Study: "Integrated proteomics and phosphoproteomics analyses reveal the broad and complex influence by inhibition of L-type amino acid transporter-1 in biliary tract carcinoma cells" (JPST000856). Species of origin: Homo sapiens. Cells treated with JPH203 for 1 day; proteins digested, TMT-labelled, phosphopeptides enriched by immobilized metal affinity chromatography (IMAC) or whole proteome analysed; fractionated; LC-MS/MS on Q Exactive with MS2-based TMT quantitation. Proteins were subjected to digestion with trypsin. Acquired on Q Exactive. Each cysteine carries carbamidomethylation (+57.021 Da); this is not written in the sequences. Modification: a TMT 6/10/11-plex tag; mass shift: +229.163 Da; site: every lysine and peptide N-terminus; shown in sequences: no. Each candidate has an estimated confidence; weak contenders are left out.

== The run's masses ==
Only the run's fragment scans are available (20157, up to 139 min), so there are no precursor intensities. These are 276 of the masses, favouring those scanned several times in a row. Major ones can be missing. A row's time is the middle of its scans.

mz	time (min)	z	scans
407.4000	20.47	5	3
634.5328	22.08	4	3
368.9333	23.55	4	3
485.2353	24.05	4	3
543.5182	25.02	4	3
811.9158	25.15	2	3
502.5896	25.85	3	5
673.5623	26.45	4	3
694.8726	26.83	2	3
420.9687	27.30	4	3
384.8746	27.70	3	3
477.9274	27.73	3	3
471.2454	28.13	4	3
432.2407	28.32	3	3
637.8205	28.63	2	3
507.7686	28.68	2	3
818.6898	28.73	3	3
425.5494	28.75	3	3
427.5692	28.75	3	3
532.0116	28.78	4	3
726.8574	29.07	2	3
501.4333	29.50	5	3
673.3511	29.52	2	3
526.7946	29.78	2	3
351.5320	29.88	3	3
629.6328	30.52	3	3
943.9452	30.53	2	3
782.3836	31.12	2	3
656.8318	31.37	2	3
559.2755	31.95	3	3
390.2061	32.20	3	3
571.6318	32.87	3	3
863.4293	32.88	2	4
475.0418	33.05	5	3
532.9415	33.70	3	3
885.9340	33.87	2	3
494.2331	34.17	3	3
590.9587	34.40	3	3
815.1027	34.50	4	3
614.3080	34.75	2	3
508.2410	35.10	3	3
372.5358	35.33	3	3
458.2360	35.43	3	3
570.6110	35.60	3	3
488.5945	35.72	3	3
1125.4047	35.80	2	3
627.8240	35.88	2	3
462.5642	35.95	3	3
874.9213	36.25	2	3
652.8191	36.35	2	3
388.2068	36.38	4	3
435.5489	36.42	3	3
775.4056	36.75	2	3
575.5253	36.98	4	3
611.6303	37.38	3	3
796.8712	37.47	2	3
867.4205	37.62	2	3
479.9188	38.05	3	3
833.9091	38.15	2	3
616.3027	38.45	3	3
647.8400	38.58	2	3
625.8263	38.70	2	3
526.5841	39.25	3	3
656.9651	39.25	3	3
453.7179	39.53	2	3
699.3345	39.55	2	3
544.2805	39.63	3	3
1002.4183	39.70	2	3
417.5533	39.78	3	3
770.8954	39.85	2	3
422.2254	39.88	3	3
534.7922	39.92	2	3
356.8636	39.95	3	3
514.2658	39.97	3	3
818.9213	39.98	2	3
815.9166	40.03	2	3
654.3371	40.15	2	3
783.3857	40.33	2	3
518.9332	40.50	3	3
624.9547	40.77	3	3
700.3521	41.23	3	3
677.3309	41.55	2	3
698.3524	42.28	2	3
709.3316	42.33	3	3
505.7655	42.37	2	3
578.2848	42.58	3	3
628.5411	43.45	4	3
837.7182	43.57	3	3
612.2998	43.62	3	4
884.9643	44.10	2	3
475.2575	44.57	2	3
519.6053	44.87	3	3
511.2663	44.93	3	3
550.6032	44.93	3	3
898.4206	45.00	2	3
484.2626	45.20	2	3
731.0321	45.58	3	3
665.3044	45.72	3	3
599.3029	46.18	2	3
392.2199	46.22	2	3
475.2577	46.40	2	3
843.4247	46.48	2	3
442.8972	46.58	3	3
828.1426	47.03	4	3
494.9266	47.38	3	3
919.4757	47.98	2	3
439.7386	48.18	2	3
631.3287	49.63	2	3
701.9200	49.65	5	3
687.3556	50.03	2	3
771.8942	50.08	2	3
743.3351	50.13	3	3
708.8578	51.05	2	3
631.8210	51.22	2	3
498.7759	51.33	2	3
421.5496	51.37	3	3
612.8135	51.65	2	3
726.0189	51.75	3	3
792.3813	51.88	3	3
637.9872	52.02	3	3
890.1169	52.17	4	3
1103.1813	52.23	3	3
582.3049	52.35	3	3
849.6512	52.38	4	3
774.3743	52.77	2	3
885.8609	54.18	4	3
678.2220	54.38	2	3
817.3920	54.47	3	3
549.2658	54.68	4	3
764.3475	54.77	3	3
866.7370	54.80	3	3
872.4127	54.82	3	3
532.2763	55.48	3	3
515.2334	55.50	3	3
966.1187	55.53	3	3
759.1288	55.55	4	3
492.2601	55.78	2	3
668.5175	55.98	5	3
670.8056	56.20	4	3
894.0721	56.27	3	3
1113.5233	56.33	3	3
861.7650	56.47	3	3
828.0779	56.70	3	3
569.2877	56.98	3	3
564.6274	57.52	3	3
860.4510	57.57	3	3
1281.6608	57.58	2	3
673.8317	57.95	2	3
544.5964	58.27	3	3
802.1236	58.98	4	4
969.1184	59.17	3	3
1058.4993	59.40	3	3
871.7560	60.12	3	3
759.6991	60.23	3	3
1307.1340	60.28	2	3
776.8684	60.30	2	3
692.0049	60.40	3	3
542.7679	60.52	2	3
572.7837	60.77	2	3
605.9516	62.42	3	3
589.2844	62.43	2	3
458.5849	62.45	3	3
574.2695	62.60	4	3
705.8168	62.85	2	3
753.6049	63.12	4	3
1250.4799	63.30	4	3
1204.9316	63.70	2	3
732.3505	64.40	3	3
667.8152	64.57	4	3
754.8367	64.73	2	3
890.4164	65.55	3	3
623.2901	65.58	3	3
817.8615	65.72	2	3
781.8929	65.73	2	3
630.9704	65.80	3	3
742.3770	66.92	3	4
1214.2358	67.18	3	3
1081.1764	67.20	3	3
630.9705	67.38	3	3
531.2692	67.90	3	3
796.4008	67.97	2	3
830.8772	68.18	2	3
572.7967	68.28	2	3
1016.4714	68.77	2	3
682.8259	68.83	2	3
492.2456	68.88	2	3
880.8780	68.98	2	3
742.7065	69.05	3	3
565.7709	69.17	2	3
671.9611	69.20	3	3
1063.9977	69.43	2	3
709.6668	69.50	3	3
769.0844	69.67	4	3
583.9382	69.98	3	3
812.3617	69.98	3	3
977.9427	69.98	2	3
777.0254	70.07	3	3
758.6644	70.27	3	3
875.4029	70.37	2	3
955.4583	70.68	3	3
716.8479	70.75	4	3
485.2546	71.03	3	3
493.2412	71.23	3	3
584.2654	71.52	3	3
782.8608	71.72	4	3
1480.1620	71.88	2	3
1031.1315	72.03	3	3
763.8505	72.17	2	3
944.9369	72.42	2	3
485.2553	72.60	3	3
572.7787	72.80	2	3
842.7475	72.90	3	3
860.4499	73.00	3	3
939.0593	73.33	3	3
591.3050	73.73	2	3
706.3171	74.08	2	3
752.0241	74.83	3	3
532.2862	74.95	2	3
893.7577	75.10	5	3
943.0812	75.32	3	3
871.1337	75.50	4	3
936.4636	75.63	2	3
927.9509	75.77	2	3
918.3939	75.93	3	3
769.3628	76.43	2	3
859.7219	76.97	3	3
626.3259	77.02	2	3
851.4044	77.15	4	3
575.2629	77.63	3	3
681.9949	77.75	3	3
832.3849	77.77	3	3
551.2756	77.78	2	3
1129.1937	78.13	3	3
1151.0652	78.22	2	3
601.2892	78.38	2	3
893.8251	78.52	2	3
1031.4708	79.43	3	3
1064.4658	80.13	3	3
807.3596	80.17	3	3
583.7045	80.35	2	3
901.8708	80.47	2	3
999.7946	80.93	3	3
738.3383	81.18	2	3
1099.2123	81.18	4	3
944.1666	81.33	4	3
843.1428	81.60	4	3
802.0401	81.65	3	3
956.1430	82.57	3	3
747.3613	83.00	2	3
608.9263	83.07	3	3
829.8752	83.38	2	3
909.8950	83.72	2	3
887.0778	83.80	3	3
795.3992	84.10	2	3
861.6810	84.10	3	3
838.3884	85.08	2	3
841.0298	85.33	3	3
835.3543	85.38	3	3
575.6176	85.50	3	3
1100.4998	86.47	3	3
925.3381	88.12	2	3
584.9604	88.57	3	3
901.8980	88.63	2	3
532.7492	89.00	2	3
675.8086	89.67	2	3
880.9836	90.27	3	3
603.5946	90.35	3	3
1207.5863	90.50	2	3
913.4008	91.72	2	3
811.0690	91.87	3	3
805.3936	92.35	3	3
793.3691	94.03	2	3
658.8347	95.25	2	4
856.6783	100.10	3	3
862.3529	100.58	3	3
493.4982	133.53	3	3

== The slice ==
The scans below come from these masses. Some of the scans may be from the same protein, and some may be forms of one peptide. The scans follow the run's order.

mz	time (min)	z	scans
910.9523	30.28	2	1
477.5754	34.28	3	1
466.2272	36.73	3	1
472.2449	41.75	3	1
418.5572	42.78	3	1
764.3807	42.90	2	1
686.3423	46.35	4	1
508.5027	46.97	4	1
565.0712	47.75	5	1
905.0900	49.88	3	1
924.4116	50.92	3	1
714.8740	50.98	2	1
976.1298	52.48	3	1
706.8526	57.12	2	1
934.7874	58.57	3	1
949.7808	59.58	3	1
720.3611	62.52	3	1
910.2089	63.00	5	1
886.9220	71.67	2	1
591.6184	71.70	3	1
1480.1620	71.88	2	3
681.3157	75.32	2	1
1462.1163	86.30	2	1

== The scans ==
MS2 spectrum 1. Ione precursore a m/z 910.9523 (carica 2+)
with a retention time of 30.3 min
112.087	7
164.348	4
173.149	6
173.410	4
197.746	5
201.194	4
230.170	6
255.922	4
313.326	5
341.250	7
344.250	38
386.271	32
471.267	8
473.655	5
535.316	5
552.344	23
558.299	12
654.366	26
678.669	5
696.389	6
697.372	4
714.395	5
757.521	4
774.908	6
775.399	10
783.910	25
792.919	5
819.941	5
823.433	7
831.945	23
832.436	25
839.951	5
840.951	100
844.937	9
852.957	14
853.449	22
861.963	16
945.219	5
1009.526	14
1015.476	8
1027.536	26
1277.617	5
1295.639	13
Best match: RPS[Phospho]PTSGDSRPAAGR (confidence 0.50); or RPSPTS[Phospho]GDSRPAAGR (confidence 0.15); or RPSPTSGDS[Phospho]RPAAGR (confidence 0.15); or RPSPT[Phospho]SGDSRPAAGR (confidence 0.10)
Protein: RNA exonuclease 1 homolog (REXO1, Q8N1G1)
Fragment matches for the first candidate: y5 at 471.27; y7 at 714.40; b1 at 386.27; y7-H2O at 696.39; y7-NH3 at 697.37; b3-H3PO4 at 552.34; b8-H3PO4 at 1009.53; b14-H3PO4(2+) at 774.91; prec-H3PO4(2+) at 861.96; immonium R-NH3 at 112.09; intact tag at 230.17

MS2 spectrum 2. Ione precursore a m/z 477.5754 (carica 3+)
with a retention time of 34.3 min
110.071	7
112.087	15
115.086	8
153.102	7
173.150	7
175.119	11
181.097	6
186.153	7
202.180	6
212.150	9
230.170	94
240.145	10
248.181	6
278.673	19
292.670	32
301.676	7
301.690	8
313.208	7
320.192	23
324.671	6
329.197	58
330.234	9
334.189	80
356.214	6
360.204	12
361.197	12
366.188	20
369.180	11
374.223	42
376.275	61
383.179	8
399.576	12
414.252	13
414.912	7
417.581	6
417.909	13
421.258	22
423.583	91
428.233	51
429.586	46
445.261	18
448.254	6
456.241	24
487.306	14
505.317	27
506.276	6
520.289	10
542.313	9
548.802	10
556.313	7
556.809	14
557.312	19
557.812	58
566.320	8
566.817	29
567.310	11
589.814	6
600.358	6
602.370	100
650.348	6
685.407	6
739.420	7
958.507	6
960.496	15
Best match: M[Oxidation]DRT[Phospho]PEK (confidence 0.99)
Protein: E3 ubiquitin-protein ligase RBBP6 (RBBP6, Q7Z6E9) (or a close relative)
Fragment matches: y1 at 376.28; y2 at 505.32; y3 at 602.37; y3(2+) at 301.69; b3(2+) at 324.67; y2-H2O at 487.31; y4-H3PO4 at 685.41; y5-H3PO4(2+) at 421.26; b2-CH4SO at 428.23; b4-H3PO4(2+) at 366.19; prec-CH4SO(3+) at 456.24; immonium R-NH3 at 112.09; intact tag at 230.17

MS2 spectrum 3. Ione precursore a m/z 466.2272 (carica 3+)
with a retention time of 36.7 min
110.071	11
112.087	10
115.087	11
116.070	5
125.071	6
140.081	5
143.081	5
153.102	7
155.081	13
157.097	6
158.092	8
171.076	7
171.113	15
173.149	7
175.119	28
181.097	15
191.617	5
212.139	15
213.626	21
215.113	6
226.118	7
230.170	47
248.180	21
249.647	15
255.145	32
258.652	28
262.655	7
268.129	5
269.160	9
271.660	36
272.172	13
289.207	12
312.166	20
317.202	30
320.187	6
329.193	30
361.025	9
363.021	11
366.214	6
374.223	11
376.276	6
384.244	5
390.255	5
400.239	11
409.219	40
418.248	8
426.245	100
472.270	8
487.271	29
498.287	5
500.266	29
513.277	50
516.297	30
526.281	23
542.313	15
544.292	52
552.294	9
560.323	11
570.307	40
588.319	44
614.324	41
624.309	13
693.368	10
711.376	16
Best match: STST[Phospho]PTSPGPR (confidence 0.50); or STS[Phospho]TPTSPGPR (confidence 0.45)
Protein: Ataxin-2-like protein (ATXN2L, Q8WWM7)
Fragment matches for the first candidate: y1 at 175.12; y2 at 272.17; y3 at 329.19; y4 at 426.25; y4(2+) at 213.63; y5 at 513.28; y6 at 614.32; y7 at 711.38; b1 at 317.20; b2 at 418.25; y1-NH3 at 158.09; y2-NH3 at 255.15; y3-NH3 at 312.17; y4-NH3 at 409.22; y7-H2O at 693.37; b2-H2O at 400.24; b3-H2O at 487.27; b4-H3PO4 at 588.32; a1 at 289.21; a2 at 390.26; int PG at 155.08; immonium R-NH3 at 112.09; intact tag at 230.17

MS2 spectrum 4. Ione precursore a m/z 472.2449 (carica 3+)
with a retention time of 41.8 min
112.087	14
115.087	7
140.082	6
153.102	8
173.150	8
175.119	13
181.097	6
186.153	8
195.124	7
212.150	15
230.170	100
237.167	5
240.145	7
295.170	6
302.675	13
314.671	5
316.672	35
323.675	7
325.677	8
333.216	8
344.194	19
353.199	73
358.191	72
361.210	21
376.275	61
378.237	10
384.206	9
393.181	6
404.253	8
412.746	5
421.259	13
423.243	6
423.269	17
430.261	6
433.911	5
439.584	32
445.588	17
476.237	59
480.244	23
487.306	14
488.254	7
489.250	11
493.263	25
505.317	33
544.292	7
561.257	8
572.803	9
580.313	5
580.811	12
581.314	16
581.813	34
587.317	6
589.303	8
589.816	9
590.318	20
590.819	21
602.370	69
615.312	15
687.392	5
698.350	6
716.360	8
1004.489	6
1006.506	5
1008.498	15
Against scan 2, this peptide measures about 15.99 Da lighter. Shared peaks include scan 2's y1, y2 and y3. Shifted by that mass, divided by the ion's charge: scan 2's b3(2+) to 316.67.
Best match: MDRT[Phospho]PEK (confidence 0.99)
Protein: E3 ubiquitin-protein ligase RBBP6 (RBBP6, Q7Z6E9) (or a close relative)
Fragment matches: y1 at 376.28; y2 at 505.32; y3 at 602.37; b1 at 361.21; b2 at 476.24; b3(2+) at 316.67; y2-H2O at 487.31; y5-H3PO4(2+) at 421.26; b3-NH3 at 615.31; b4-H3PO4(2+) at 358.19; a1 at 333.22; prec-H3PO4(3+) at 439.58; immonium R-NH3 at 112.09; intact tag at 230.17

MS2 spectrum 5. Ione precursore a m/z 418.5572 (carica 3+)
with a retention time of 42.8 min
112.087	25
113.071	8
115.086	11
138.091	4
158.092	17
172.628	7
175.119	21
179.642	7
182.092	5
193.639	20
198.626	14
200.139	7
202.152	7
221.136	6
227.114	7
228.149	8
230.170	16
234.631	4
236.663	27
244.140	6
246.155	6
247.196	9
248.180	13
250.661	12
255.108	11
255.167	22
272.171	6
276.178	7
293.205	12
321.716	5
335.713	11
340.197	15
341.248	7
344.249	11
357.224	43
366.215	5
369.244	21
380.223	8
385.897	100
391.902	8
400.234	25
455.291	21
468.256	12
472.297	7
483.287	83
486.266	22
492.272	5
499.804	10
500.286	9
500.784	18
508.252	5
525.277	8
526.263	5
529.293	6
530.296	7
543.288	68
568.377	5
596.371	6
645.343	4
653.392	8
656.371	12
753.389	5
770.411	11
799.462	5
Best match: RNLGELS[Phospho]R (confidence 0.99)
Protein: Myelin basic protein (MBP, P02686)
Fragment matches: y1 at 175.12; b1(2+) at 193.64; b2(2+) at 250.66; b4(2+) at 335.71; b5 at 799.46; b5(2+) at 400.23; y1-NH3 at 158.09; y2-H3PO4 at 244.14; y3-H3PO4 at 357.22; y4-H3PO4 at 486.27; y5-H3PO4 at 543.29; y6-H3PO4 at 656.37; y7-H3PO4 at 770.41; b2-NH3 at 483.29; b3-NH3 at 596.37; b4-NH3 at 653.39; prec-H3PO4(3+) at 385.90; immonium R-NH3 at 112.09; intact tag at 230.17

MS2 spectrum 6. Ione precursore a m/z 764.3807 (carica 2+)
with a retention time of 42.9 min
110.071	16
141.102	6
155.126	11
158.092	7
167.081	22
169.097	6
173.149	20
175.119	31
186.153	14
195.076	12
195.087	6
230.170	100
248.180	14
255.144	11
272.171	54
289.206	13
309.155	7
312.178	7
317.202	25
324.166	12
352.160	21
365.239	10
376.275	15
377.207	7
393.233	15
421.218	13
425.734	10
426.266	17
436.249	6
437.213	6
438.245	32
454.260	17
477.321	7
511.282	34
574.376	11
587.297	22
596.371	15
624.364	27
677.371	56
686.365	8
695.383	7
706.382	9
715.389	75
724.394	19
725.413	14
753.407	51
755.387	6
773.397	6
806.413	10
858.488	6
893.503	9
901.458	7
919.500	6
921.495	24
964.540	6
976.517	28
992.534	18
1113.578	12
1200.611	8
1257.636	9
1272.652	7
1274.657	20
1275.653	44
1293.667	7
Best match: SHGLEPAAPS[Phospho]PR (confidence 0.99)
Protein: Proline-rich protein 12 (PRR12, Q9ULL5)
Fragment matches: y1 at 175.12; y2 at 272.17; b1 at 317.20; b2 at 454.26; b3 at 511.28; b4 at 624.36; b5 at 753.41; b6(2+) at 425.73; b7 at 921.50; b8 at 992.53; y1-NH3 at 158.09; y2-NH3 at 255.14; y4-H3PO4 at 438.25; y7-H3PO4 at 677.37; y8-H3PO4 at 806.41; y9-H3PO4 at 919.50; y10-H3PO4 at 976.52; y11-H3PO4 at 1113.58; b2-H2O at 436.25; a1 at 289.21; a2 at 426.27; a4 at 596.37; a5 at 725.41; a7 at 893.50; a8 at 964.54; prec-H3PO4(2+) at 715.39; int PA-CO at 141.10; int PA at 169.10; int HG at 195.09; int HGLE at 437.21; immonium H at 110.07; intact tag at 230.17

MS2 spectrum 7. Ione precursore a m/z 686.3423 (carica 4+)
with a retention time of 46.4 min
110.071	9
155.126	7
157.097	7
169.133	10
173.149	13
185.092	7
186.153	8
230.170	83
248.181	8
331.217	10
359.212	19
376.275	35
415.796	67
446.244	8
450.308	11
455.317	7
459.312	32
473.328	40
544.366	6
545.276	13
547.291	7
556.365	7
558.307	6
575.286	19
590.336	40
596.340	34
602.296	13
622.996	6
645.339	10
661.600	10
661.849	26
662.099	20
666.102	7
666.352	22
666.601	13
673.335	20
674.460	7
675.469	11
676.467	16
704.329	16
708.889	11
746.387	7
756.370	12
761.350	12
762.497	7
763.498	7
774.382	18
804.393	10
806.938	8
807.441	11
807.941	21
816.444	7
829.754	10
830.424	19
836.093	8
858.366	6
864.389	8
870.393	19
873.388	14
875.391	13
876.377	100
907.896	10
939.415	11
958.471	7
Best match: ESEEGNPVRGSEEDS[Phospho]PKK as its M+1 isotope (confidence 0.50); or ESEEGN[Deamidated]PVRGS[Phospho]EEDSPKK (confidence 0.35); or ESEEGNPVRGS[Phospho]EEDSPKK as its M+1 isotope (confidence 0.15)
Protein: 17S U2 SnRNP complex component HTATSF1 (HTATSF1, O43719)
Fragment matches for the first candidate: y1 at 376.28; y3(2+) at 415.80; y12(3+) at 623.00; b1 at 359.21; b2 at 446.24; b3 at 575.29; b4 at 704.33; b5 at 761.35; b6 at 875.39; y4-H3PO4(2+) at 450.31; y9-H3PO4(2+) at 708.89; b6-NH3 at 858.37; a1 at 331.22; a3 at 547.29; prec-H3PO4(4+) at 661.60; intact tag at 230.17; prec-H3PO4(4+)+i at 661.85; prec-H3PO4(4+)+2i at 662.10

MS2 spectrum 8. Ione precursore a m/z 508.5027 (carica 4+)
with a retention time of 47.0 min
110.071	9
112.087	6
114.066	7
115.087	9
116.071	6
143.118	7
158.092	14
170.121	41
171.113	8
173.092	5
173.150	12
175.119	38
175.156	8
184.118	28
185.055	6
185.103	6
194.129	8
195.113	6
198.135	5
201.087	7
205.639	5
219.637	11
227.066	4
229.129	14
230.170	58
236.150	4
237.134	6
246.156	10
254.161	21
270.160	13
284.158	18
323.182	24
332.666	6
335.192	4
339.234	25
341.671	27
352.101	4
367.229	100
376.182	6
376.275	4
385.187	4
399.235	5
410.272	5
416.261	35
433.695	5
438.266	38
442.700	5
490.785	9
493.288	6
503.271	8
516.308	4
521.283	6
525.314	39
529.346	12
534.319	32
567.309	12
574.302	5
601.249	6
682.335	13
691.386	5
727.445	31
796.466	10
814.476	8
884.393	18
Best match: HAQ[Deamidated]DS[Phospho]DPRSPTLGIAR (confidence 0.90)
Protein: Cell division cycle-associated protein 3 (CDCA3, Q99618)
Fragment matches: y1 at 175.12; y2 at 246.16; y4 at 416.26; y5 at 529.35; y7 at 727.45; y8 at 814.48; y10(2+) at 534.32; b1 at 367.23; b1(2+) at 184.12; b2 at 438.27; b2(2+) at 219.64; b3 at 567.31; b3(2+) at 284.16; b4 at 682.34; b4(2+) at 341.67; y1-NH3 at 158.09; y2-NH3 at 229.13; y4-NH3 at 399.24; y8-H2O at 796.47; y10-H2O(2+) at 525.31; b4-H2O(2+) at 332.67; b5-H3PO4(2+) at 376.18; b6-H3PO4(2+) at 433.70; a1 at 339.23; a2 at 410.27; int LG-CO at 143.12; int LG at 171.11; int AQ[Deamidated]-CO at 173.09; int AQ[Deamidated] at 201.09; int PR at 254.16; immonium H at 110.07; immonium R-NH3 at 112.09; intact tag at 230.17

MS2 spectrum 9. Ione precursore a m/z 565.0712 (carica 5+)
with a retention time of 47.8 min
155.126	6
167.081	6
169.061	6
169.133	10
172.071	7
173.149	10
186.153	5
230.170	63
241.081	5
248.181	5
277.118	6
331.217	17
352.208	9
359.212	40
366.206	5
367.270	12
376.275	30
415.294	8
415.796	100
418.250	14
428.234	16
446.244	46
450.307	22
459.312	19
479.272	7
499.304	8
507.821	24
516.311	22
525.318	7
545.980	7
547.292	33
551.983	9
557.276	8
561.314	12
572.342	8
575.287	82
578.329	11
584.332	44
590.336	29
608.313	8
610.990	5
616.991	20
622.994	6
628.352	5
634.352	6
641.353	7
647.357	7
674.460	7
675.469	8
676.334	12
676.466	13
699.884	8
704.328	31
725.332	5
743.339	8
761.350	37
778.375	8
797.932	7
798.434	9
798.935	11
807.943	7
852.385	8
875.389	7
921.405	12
Best match: ESEEGNPVRGS[Phospho]EEDS[Phospho]PKK (confidence 0.99)
Protein: 17S U2 SnRNP complex component HTATSF1 (HTATSF1, O43719)
Fragment matches: y1 at 376.28; y2(2+) at 367.27; y3(2+) at 415.80; b1 at 359.21; b2 at 446.24; b3 at 575.29; b4 at 704.33; b5 at 761.35; b6 at 875.39; y4-H3PO4(2+) at 450.31; y5-H3PO4(2+) at 507.82; y6-H3PO4(2+) at 572.34; b2-H2O at 428.23; b3-H2O at 557.28; b5-H2O at 743.34; a1 at 331.22; a2 at 418.25; a3 at 547.29; a4 at 676.33; int GN at 172.07; intact tag at 230.17

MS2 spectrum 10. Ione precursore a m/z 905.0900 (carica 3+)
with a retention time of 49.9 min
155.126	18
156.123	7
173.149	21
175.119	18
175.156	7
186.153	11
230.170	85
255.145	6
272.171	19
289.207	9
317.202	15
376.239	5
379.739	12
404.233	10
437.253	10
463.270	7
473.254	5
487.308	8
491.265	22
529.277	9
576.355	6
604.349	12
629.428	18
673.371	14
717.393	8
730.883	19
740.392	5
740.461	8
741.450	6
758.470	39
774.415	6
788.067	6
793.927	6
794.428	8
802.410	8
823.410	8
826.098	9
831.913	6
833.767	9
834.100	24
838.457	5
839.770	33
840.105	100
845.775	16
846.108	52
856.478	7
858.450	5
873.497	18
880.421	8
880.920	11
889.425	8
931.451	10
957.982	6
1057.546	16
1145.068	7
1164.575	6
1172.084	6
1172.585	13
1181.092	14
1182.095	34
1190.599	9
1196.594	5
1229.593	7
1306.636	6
Best match: SSSIS[Phospho]EEKGDS[Phospho]DDEKPR (confidence 0.99)
Protein: Apoptotic chromatin condensation inducer in the nucleus (ACIN1, Q9UKV3)
Fragment matches: y1 at 175.12; y2 at 272.17; y3 at 629.43; y4 at 758.47; y4(2+) at 379.74; y5 at 873.50; y5(2+) at 437.25; b1 at 317.20; b2 at 404.23; b3 at 491.27; b4 at 604.35; y2-NH3 at 255.15; y4-H2O at 740.46; y4-NH3 at 741.45; y5-NH3 at 856.48; y7-H3PO4 at 1057.55; y7-H3PO4(2+) at 529.28; y9-H3PO4 at 1229.59; y10-H3PO4(2+) at 793.93; y11-H3PO4(2+) at 858.45; b3-H2O at 473.25; b5-H3PO4 at 673.37; b6-H3PO4 at 802.41; b7-H3PO4 at 931.45; b10-H3PO4(2+) at 730.88; a1 at 289.21; a2 at 376.24; a3 at 463.27; a4 at 576.36; intact tag at 230.17; y10-H3PO4(2+)+i at 794.43

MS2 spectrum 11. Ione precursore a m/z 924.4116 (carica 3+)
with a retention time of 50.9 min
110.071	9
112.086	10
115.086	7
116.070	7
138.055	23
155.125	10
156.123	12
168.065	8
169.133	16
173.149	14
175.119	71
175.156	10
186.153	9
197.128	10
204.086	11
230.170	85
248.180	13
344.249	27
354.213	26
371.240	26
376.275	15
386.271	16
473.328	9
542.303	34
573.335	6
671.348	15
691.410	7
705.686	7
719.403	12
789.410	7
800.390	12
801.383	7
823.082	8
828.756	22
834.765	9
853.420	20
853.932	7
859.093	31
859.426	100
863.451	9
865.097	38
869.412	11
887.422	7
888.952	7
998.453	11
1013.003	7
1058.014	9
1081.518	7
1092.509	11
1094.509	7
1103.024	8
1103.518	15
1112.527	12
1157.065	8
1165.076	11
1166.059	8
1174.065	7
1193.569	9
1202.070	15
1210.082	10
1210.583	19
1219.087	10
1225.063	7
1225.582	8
Best match: RGFEGSCS[Phospho]QKES[Phospho]EEGNPVR (confidence 0.85); or RGFEGS[Phospho]CSQKES[Phospho]EEGNPVR (confidence 0.10)
Protein: 17S U2 SnRNP complex component HTATSF1 (HTATSF1, O43719)
Fragment matches for the first candidate: y1 at 175.12; y3 at 371.24; y5 at 542.30; y6 at 671.35; y7 at 800.39; b1 at 386.27; b4 at 719.40; b6 at 863.45; y3-NH3 at 354.21; y8-H3PO4 at 869.41; y9-H3PO4 at 998.45; b3-NH3 at 573.34; b8-H3PO4 at 1092.51; b10-H3PO4(2+) at 789.41; b11-H3PO4(2+) at 853.93; a4 at 691.41; immonium R-NH3 at 112.09; intact tag at 230.17

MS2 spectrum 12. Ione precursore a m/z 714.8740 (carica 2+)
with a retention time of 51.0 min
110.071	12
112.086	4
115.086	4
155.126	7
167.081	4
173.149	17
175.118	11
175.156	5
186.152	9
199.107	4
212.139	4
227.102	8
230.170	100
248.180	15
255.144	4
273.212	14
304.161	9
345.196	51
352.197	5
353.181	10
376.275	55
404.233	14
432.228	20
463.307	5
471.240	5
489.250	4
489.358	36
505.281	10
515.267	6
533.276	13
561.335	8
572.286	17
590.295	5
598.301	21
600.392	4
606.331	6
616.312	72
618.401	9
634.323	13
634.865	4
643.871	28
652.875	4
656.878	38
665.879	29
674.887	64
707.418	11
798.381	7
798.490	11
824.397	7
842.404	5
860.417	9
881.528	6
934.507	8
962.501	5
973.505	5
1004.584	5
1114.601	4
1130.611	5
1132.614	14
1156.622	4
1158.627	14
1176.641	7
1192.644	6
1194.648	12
Best match: DSTT[Phospho]PEIK (confidence 0.99)
Protein: Probable RNA-binding protein 19 (RBM19, Q9Y4C8)
Fragment matches: y1 at 376.28; y2 at 489.36; y3 at 618.40; b1 at 345.20; b2 at 432.23; b3 at 533.28; y3-H2O at 600.39; y5-H3PO4 at 798.49; b3-H2O at 515.27; b4-H3PO4 at 616.31; b6-H3PO4 at 842.40; a2 at 404.23; a3 at 505.28; prec-H3PO4(2+) at 665.88; intact tag at 230.17

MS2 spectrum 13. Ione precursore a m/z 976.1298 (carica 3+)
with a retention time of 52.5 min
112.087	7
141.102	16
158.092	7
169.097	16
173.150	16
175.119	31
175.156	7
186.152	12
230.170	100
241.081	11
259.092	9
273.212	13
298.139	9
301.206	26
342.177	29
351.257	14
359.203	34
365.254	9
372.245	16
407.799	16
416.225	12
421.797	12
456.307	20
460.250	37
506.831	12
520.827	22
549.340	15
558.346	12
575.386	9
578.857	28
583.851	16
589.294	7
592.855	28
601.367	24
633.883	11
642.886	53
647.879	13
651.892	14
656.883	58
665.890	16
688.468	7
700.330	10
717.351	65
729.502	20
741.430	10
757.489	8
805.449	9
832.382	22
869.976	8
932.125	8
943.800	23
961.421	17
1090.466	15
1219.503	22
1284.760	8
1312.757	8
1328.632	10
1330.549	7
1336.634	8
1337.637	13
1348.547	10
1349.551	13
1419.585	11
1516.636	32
Best match: AAKLS[Phospho]EGSQPAEEEEDQETPSR (confidence 0.95)
Protein: Apoptotic chromatin condensation inducer in the nucleus (ACIN1, Q9UKV3)
Fragment matches: y1 at 175.12; y3 at 359.20; y4 at 460.25; y5 at 589.29; y6 at 717.35; y7 at 832.38; y8 at 961.42; y9 at 1090.47; y10 at 1219.50; y11 at 1348.55; y12 at 1419.59; y13 at 1516.64; b1 at 301.21; b2 at 372.25; b3 at 729.50; b3(2+) at 365.25; b4(2+) at 421.80; y1-NH3 at 158.09; y3-NH3 at 342.18; y6-NH3 at 700.33; y11-H2O at 1330.55; b5-H3PO4(2+) at 456.31; b6-H3PO4(2+) at 520.83; b7-H3PO4(2+) at 549.34; b8-H3PO4(2+) at 592.86; b9-H3PO4 at 1312.76; b9-H3PO4(2+) at 656.88; b12-H3PO4(2+) at 805.45; b13-H3PO4(2+) at 869.98; a1 at 273.21; int PA-CO at 141.10; int PA at 169.10; int EE-H2O at 241.08; int EE at 259.09; int PAE at 298.14; immonium R-NH3 at 112.09; intact tag at 230.17; y11+i at 1349.55

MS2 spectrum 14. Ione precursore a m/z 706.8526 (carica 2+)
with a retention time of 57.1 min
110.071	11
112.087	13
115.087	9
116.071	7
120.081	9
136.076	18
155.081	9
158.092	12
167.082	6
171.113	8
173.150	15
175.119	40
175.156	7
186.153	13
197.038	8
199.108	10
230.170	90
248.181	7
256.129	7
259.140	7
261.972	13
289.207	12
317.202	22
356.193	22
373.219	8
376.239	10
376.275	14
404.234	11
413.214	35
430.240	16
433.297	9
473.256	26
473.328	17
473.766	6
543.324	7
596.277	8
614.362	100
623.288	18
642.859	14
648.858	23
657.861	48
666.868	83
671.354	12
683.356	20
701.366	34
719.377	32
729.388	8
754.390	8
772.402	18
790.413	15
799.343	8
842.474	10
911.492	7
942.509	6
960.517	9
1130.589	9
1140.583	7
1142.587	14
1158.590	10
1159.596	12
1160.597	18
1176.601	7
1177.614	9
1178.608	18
Best match: SSS[Phospho]LDALGPTR (confidence 0.98)
Protein: Uncharacterized protein C1orf198 (C1orf198, Q9H425)
Fragment matches: y1 at 175.12; y3 at 373.22; y4 at 430.24; y5 at 543.32; y6 at 614.36; y7 at 729.39; y8 at 842.47; b1 at 317.20; b2 at 404.23; b5 at 799.34; y1-NH3 at 158.09; y2-NH3 at 259.14; y3-NH3 at 356.19; y4-NH3 at 413.21; y9-H3PO4 at 911.49; b3-H3PO4 at 473.26; b5-H3PO4 at 701.37; b6-H3PO4 at 772.40; b8-H3PO4 at 942.51; a1 at 289.21; a2 at 376.24; prec-H3PO4(2+) at 657.86; int GP at 155.08; int LG at 171.11; int PT at 199.11; int GPT at 256.13; immonium R-NH3 at 112.09; intact tag at 230.17

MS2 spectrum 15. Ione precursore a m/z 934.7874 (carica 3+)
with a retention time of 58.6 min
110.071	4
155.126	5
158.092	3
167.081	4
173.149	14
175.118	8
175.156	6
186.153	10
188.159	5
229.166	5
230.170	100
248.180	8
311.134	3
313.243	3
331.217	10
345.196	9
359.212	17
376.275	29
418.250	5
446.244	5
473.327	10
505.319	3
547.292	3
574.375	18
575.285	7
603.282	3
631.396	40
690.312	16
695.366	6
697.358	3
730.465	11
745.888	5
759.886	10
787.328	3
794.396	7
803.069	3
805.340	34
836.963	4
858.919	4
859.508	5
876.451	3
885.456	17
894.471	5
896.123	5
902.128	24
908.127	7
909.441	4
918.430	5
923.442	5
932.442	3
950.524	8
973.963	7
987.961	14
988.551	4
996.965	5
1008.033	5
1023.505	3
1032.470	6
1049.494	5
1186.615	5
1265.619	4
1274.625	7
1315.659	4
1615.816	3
Best match: ESEDDLNKES[Phospho]EEEVGPTK (confidence 0.99)
Protein: 17S U2 SnRNP complex component HTATSF1 (HTATSF1, O43719)
Fragment matches: y1 at 376.28; y3 at 574.38; y4 at 631.40; y5 at 730.47; y6 at 859.51; y7 at 988.55; b1 at 359.21; b2 at 446.24; b3 at 575.29; b4 at 690.31; b5 at 805.34; b6 at 918.43; b7 at 1032.47; b8(2+) at 695.37; b9(2+) at 759.89; y9-H3PO4 at 1186.62; y10-H3PO4 at 1315.66; y11-H3PO4(2+) at 836.96; y13-H3PO4(2+) at 950.52; y14-H3PO4(2+) at 1008.03; b5-H2O at 787.33; b10-H3PO4(2+) at 794.40; b11-H3PO4(2+) at 858.92; b12-H3PO4(2+) at 923.44; b13-H3PO4(2+) at 987.96; a1 at 331.22; a2 at 418.25; a3 at 547.29; prec-H3PO4(3+) at 902.13; intact tag at 230.17

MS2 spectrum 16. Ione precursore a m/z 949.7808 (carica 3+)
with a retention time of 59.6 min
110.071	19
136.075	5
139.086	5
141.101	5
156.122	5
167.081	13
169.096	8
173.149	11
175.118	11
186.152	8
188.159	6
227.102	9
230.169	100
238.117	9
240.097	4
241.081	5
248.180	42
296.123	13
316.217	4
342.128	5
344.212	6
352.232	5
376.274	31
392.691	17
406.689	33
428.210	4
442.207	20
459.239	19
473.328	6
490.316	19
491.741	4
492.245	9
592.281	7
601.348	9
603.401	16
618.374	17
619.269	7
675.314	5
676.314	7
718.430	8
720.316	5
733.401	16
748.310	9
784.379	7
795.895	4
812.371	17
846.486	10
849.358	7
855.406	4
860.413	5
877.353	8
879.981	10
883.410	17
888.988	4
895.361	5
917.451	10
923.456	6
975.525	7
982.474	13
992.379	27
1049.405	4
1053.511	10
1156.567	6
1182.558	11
Best match: NDCEENGLAKES[Phospho]EDDLNK (confidence 0.99)
Protein: 17S U2 SnRNP complex component HTATSF1 (HTATSF1, O43719)
Fragment matches: y1 at 376.27; y2 at 490.32; y3 at 603.40; y4 at 718.43; b1 at 344.21; b2 at 459.24; b3 at 619.27; b4 at 748.31; b5 at 877.35; y12-H3PO4(2+) at 879.98; b2-NH3 at 442.21; a1 at 316.22; a4 at 720.32; a5 at 849.36; intact tag at 230.17

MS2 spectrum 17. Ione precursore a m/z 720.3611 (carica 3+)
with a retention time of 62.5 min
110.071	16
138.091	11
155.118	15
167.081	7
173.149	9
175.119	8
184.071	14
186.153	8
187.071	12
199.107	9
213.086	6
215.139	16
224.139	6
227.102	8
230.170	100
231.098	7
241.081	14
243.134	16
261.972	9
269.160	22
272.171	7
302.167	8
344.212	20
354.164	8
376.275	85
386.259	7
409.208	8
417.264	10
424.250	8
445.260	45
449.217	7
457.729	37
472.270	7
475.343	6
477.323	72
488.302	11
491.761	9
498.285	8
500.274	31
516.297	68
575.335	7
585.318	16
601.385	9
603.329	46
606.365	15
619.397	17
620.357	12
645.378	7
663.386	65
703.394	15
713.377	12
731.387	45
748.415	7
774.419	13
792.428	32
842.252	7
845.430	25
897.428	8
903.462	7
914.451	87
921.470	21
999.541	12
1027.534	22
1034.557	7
Best match: NTASQNS[Phospho]ILEEGETK (confidence 0.99)
Protein: Disks large-associated protein 5 (DLGAP5, Q15398)
Fragment matches: y1 at 376.28; y2 at 477.32; y3 at 606.37; y4 at 663.39; y5 at 792.43; y6 at 921.47; y7 at 1034.56; b1 at 344.21; b2 at 445.26; b3 at 516.30; b4 at 603.33; b5 at 731.39; b6 at 845.43; y4-H2O at 645.38; y5-H2O at 774.42; y6-H2O at 903.46; b3-H2O at 498.29; b4-H2O at 585.32; b5-H2O at 713.38; b7-H3PO4 at 914.45; b8-H3PO4 at 1027.53; a2 at 417.26; a3 at 488.30; a4 at 575.34; a5 at 703.39; int EG at 187.07; int ET-H2O at 213.09; int LE-CO at 215.14; int ET at 231.10; int LE at 243.13; intact tag at 230.17

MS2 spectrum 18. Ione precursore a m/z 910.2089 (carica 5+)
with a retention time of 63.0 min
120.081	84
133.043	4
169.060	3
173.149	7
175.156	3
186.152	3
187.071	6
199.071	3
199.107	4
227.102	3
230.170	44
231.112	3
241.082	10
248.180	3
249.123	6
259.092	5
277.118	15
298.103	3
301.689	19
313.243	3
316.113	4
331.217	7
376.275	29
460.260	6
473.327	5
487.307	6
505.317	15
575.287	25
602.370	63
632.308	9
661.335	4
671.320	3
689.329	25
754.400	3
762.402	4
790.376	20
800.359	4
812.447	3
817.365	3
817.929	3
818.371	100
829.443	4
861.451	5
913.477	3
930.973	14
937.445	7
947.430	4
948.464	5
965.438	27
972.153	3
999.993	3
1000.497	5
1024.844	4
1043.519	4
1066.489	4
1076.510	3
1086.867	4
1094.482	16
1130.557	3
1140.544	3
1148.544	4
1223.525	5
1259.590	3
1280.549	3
Best match: TEDGGEFEEGAS[Phospho]ENNAKESS[Phospho]PEKEAEEGCPEK (confidence 0.55); or TEDGGEFEEGASENNAKES[Phospho]S[Phospho]PEKEAEEGCPEK (confidence 0.35); or TEDGGEFEEGAS[Phospho]ENNAKES[Phospho]SPEKEAEEGCPEK (confidence 0.10)
Protein: 17S U2 SnRNP complex component HTATSF1 (HTATSF1, O43719)
Fragment matches for the first candidate: y1 at 376.28; y2 at 505.32; y3 at 602.37; y3(2+) at 301.69; y4 at 762.40; y6 at 948.46; y8 at 1148.54; y10(2+) at 817.93; y12(2+) at 930.97; b1 at 331.22; b2 at 460.26; b3 at 575.29; b4 at 632.31; b5 at 689.33; b6 at 818.37; b7 at 965.44; b8 at 1094.48; b9 at 1223.53; b10 at 1280.55; y2-H2O at 487.31; b5-H2O at 671.32; b6-H2O at 800.36; b7-H2O at 947.43; a5 at 661.34; a6 at 790.38; a7 at 937.45; a8 at 1066.49; int GE-H2O at 169.06; int GE at 187.07; int PE-CO at 199.11; int PE at 227.10; int EE-H2O at 241.08; int EF-CO at 249.12; int EE at 259.09; int EF at 277.12; int EEG-H2O at 298.10; int EEG at 316.11; int PEKEAE at 913.48; immonium F at 120.08; immonium C(cam) at 133.04; intact tag at 230.17

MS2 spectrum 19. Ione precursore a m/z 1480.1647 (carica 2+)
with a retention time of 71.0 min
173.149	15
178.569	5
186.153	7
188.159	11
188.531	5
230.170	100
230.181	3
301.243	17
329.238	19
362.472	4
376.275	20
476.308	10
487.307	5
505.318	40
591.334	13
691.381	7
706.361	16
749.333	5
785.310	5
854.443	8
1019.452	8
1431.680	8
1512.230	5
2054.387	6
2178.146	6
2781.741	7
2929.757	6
Best match: VFDDES[Phospho]DEKEDEEYADEK (confidence 0.99)
Protein: 17S U2 SnRNP complex component HTATSF1 (HTATSF1, O43719)
Fragment matches: y1 at 376.28; y2 at 505.32; y4 at 691.38; y5 at 854.44; b1 at 329.24; b2 at 476.31; b3 at 591.33; b4 at 706.36; y2-H2O at 487.31; b7-H3PO4 at 1019.45; a1 at 301.24; intact tag at 230.17

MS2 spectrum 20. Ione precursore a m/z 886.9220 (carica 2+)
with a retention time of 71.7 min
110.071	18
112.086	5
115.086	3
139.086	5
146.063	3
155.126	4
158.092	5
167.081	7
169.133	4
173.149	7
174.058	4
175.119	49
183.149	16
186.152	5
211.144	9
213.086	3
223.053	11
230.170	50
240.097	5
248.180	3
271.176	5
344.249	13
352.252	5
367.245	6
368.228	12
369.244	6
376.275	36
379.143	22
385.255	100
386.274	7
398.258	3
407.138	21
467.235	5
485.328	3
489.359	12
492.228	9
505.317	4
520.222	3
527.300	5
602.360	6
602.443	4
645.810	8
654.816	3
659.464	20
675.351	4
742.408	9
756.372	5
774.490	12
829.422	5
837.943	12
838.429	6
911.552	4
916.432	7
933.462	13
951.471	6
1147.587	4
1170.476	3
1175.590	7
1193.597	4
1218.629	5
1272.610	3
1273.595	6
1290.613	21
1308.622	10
Best match: RFS[Phospho]SEDLEDPLR (confidence 0.70); or RFSS[Phospho]EDLEDPLR (confidence 0.30)
Protein: Fas-binding factor 1 (FBF1, Q8TES7)
Fragment matches for the first candidate: y1 at 175.12; y3 at 385.26; y6 at 742.41; b1 at 386.27; y1-NH3 at 158.09; y2-NH3 at 271.18; y3-H2O at 367.25; y3-NH3 at 368.23; b3-H3PO4 at 602.36; b6-H3PO4 at 933.46; b6-H3PO4(2+) at 467.24; b8-H3PO4 at 1175.59; b9-H3PO4 at 1290.61; b9-H3PO4(2+) at 645.81; prec-H3PO4(2+) at 837.94; immonium R-NH3 at 112.09; intact tag at 230.17

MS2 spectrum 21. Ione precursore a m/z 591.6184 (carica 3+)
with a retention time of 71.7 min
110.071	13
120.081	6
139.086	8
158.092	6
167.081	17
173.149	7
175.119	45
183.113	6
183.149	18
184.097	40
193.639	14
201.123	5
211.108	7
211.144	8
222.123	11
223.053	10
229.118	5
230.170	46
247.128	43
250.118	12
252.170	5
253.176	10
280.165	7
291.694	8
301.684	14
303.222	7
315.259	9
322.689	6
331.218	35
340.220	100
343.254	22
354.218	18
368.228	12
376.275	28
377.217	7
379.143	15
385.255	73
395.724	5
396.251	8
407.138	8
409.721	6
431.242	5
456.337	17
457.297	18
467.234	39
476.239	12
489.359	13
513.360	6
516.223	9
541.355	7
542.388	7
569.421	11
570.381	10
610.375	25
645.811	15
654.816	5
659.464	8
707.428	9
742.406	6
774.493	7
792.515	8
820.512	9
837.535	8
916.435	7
Best match: RFS[Phospho]SEDLEDPLR (confidence 0.95); or RFSS[Phospho]EDLEDPLR (confidence 0.05)
Protein: Fas-binding factor 1 (FBF1, Q8TES7)
Fragment matches for the first candidate: y1 at 175.12; y3 at 385.26; y6 at 742.41; b1(2+) at 193.64; b6(2+) at 516.22; y1-NH3 at 158.09; y3-NH3 at 368.23; b3-H3PO4(2+) at 301.68; b5-H3PO4(2+) at 409.72; b6-H3PO4(2+) at 467.23; b9-H3PO4(2+) at 645.81; immonium F at 120.08; intact tag at 230.17

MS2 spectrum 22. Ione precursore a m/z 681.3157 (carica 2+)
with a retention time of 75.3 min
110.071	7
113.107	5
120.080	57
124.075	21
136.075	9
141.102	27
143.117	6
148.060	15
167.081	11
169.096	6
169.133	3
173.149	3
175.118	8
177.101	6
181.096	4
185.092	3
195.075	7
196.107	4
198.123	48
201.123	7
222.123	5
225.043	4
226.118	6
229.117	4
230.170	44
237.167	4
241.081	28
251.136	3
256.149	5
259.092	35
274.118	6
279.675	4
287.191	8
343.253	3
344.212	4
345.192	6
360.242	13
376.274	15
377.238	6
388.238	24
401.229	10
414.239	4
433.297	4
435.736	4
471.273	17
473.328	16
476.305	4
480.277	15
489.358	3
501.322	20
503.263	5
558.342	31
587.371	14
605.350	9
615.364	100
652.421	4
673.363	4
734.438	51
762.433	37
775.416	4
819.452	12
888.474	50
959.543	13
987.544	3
Best match: GTLGGFGS[Phospho]VEE (confidence 0.99)
Protein: 17S U2 SnRNP complex component HTATSF1 (HTATSF1, O43719)
Fragment matches: y1 at 148.06; b1 at 287.19; b2 at 388.24; b3 at 501.32; b4 at 558.34; b5 at 615.36; b6 at 762.43; b7 at 819.45; y2-H2O at 259.09; b8-H3PO4 at 888.47; b9-H3PO4 at 987.54; a2 at 360.24; a3 at 473.33; a5 at 587.37; a6 at 734.44; int VE-CO at 201.12; int VE at 229.12; immonium F at 120.08; intact tag at 230.17

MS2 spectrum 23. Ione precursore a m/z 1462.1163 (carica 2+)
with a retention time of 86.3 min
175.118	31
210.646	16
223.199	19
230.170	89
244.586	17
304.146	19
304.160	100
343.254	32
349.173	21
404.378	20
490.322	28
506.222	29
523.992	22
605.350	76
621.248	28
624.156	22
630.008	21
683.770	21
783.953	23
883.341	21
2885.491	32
Best match: LFDEEEDS[Phospho]S[Phospho]EKLFDDSDER (confidence 0.90)
Protein: 17S U2 SnRNP complex component HTATSF1 (HTATSF1, O43719)
Fragment matches: y1 at 175.12; y2 at 304.16; y4 at 506.22; y5 at 621.25; y7 at 883.34; b1 at 343.25; b2 at 490.32; b3 at 605.35; intact tag at 230.17

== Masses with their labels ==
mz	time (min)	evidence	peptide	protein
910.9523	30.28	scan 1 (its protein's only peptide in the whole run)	RPS[Phospho]PTSGDSRPAAGR (site uncertain)	REXO1 (rests on one peptide)
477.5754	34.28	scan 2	M[Oxidation]DRT[Phospho]PEK	RBBP6 (or a close relative)
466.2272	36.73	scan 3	STST[Phospho]PTSPGPR (site uncertain)	ATXN2L
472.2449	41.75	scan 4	MDRT[Phospho]PEK	RBBP6 (or a close relative)
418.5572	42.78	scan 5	RNLGELS[Phospho]R	MBP
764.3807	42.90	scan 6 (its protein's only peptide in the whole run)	SHGLEPAAPS[Phospho]PR	PRR12 (rests on one peptide)
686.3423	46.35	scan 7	ESEEGNPVRGSEEDS[Phospho]PKK as its M+1 isotope (modification uncertain)	HTATSF1
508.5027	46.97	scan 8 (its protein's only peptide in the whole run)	HAQ[Deamidated]DS[Phospho]DPRSPTLGIAR	CDCA3 (rests on one peptide)
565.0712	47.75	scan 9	ESEEGNPVRGS[Phospho]EEDS[Phospho]PKK	HTATSF1
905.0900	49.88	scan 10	SSSIS[Phospho]EEKGDS[Phospho]DDEKPR	ACIN1
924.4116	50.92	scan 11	RGFEGSCS[Phospho]QKES[Phospho]EEGNPVR (site uncertain)	HTATSF1
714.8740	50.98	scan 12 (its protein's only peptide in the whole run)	DSTT[Phospho]PEIK	RBM19 (rests on one peptide)
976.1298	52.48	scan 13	AAKLS[Phospho]EGSQPAEEEEDQETPSR	ACIN1
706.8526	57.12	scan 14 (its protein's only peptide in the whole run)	SSS[Phospho]LDALGPTR	C1orf198 (rests on one peptide)
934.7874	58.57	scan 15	ESEDDLNKES[Phospho]EEEVGPTK	HTATSF1
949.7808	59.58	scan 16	NDCEENGLAKES[Phospho]EDDLNK	HTATSF1
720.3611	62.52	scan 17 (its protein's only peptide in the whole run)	NTASQNS[Phospho]ILEEGETK	DLGAP5 (rests on one peptide)
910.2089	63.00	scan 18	TEDGGEFEEGAS[Phospho]ENNAKESS[Phospho]PEKEAEEGCPEK (site uncertain)	HTATSF1
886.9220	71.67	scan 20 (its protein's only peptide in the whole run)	RFS[Phospho]SEDLEDPLR (site uncertain)	FBF1 (rests on one peptide)
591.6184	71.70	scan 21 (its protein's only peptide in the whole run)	RFS[Phospho]SEDLEDPLR (site uncertain)	FBF1 (rests on one peptide)
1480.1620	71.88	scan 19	VFDDES[Phospho]DEKEDEEYADEK	HTATSF1
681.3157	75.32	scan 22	GTLGGFGS[Phospho]VEE	HTATSF1
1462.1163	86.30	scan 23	LFDEEEDS[Phospho]S[Phospho]EKLFDDSDER	HTATSF1

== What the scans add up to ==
- Scans 7, 9, 11, 15, 16, 18, 19, 22 and 23: 8 peptides of 17S U2 SnRNP complex component HTATSF1 (HTATSF1, O43719). These scans cover residues 434-465, 474-501, 510-537, 637-654 and 706-735 of its 755 residues.
- Scans 10 and 13: 2 peptides of Apoptotic chromatin condensation inducer in the nucleus (ACIN1, Q9UKV3). These scans cover residues 206-222 and 236-257 of its 1341 residues.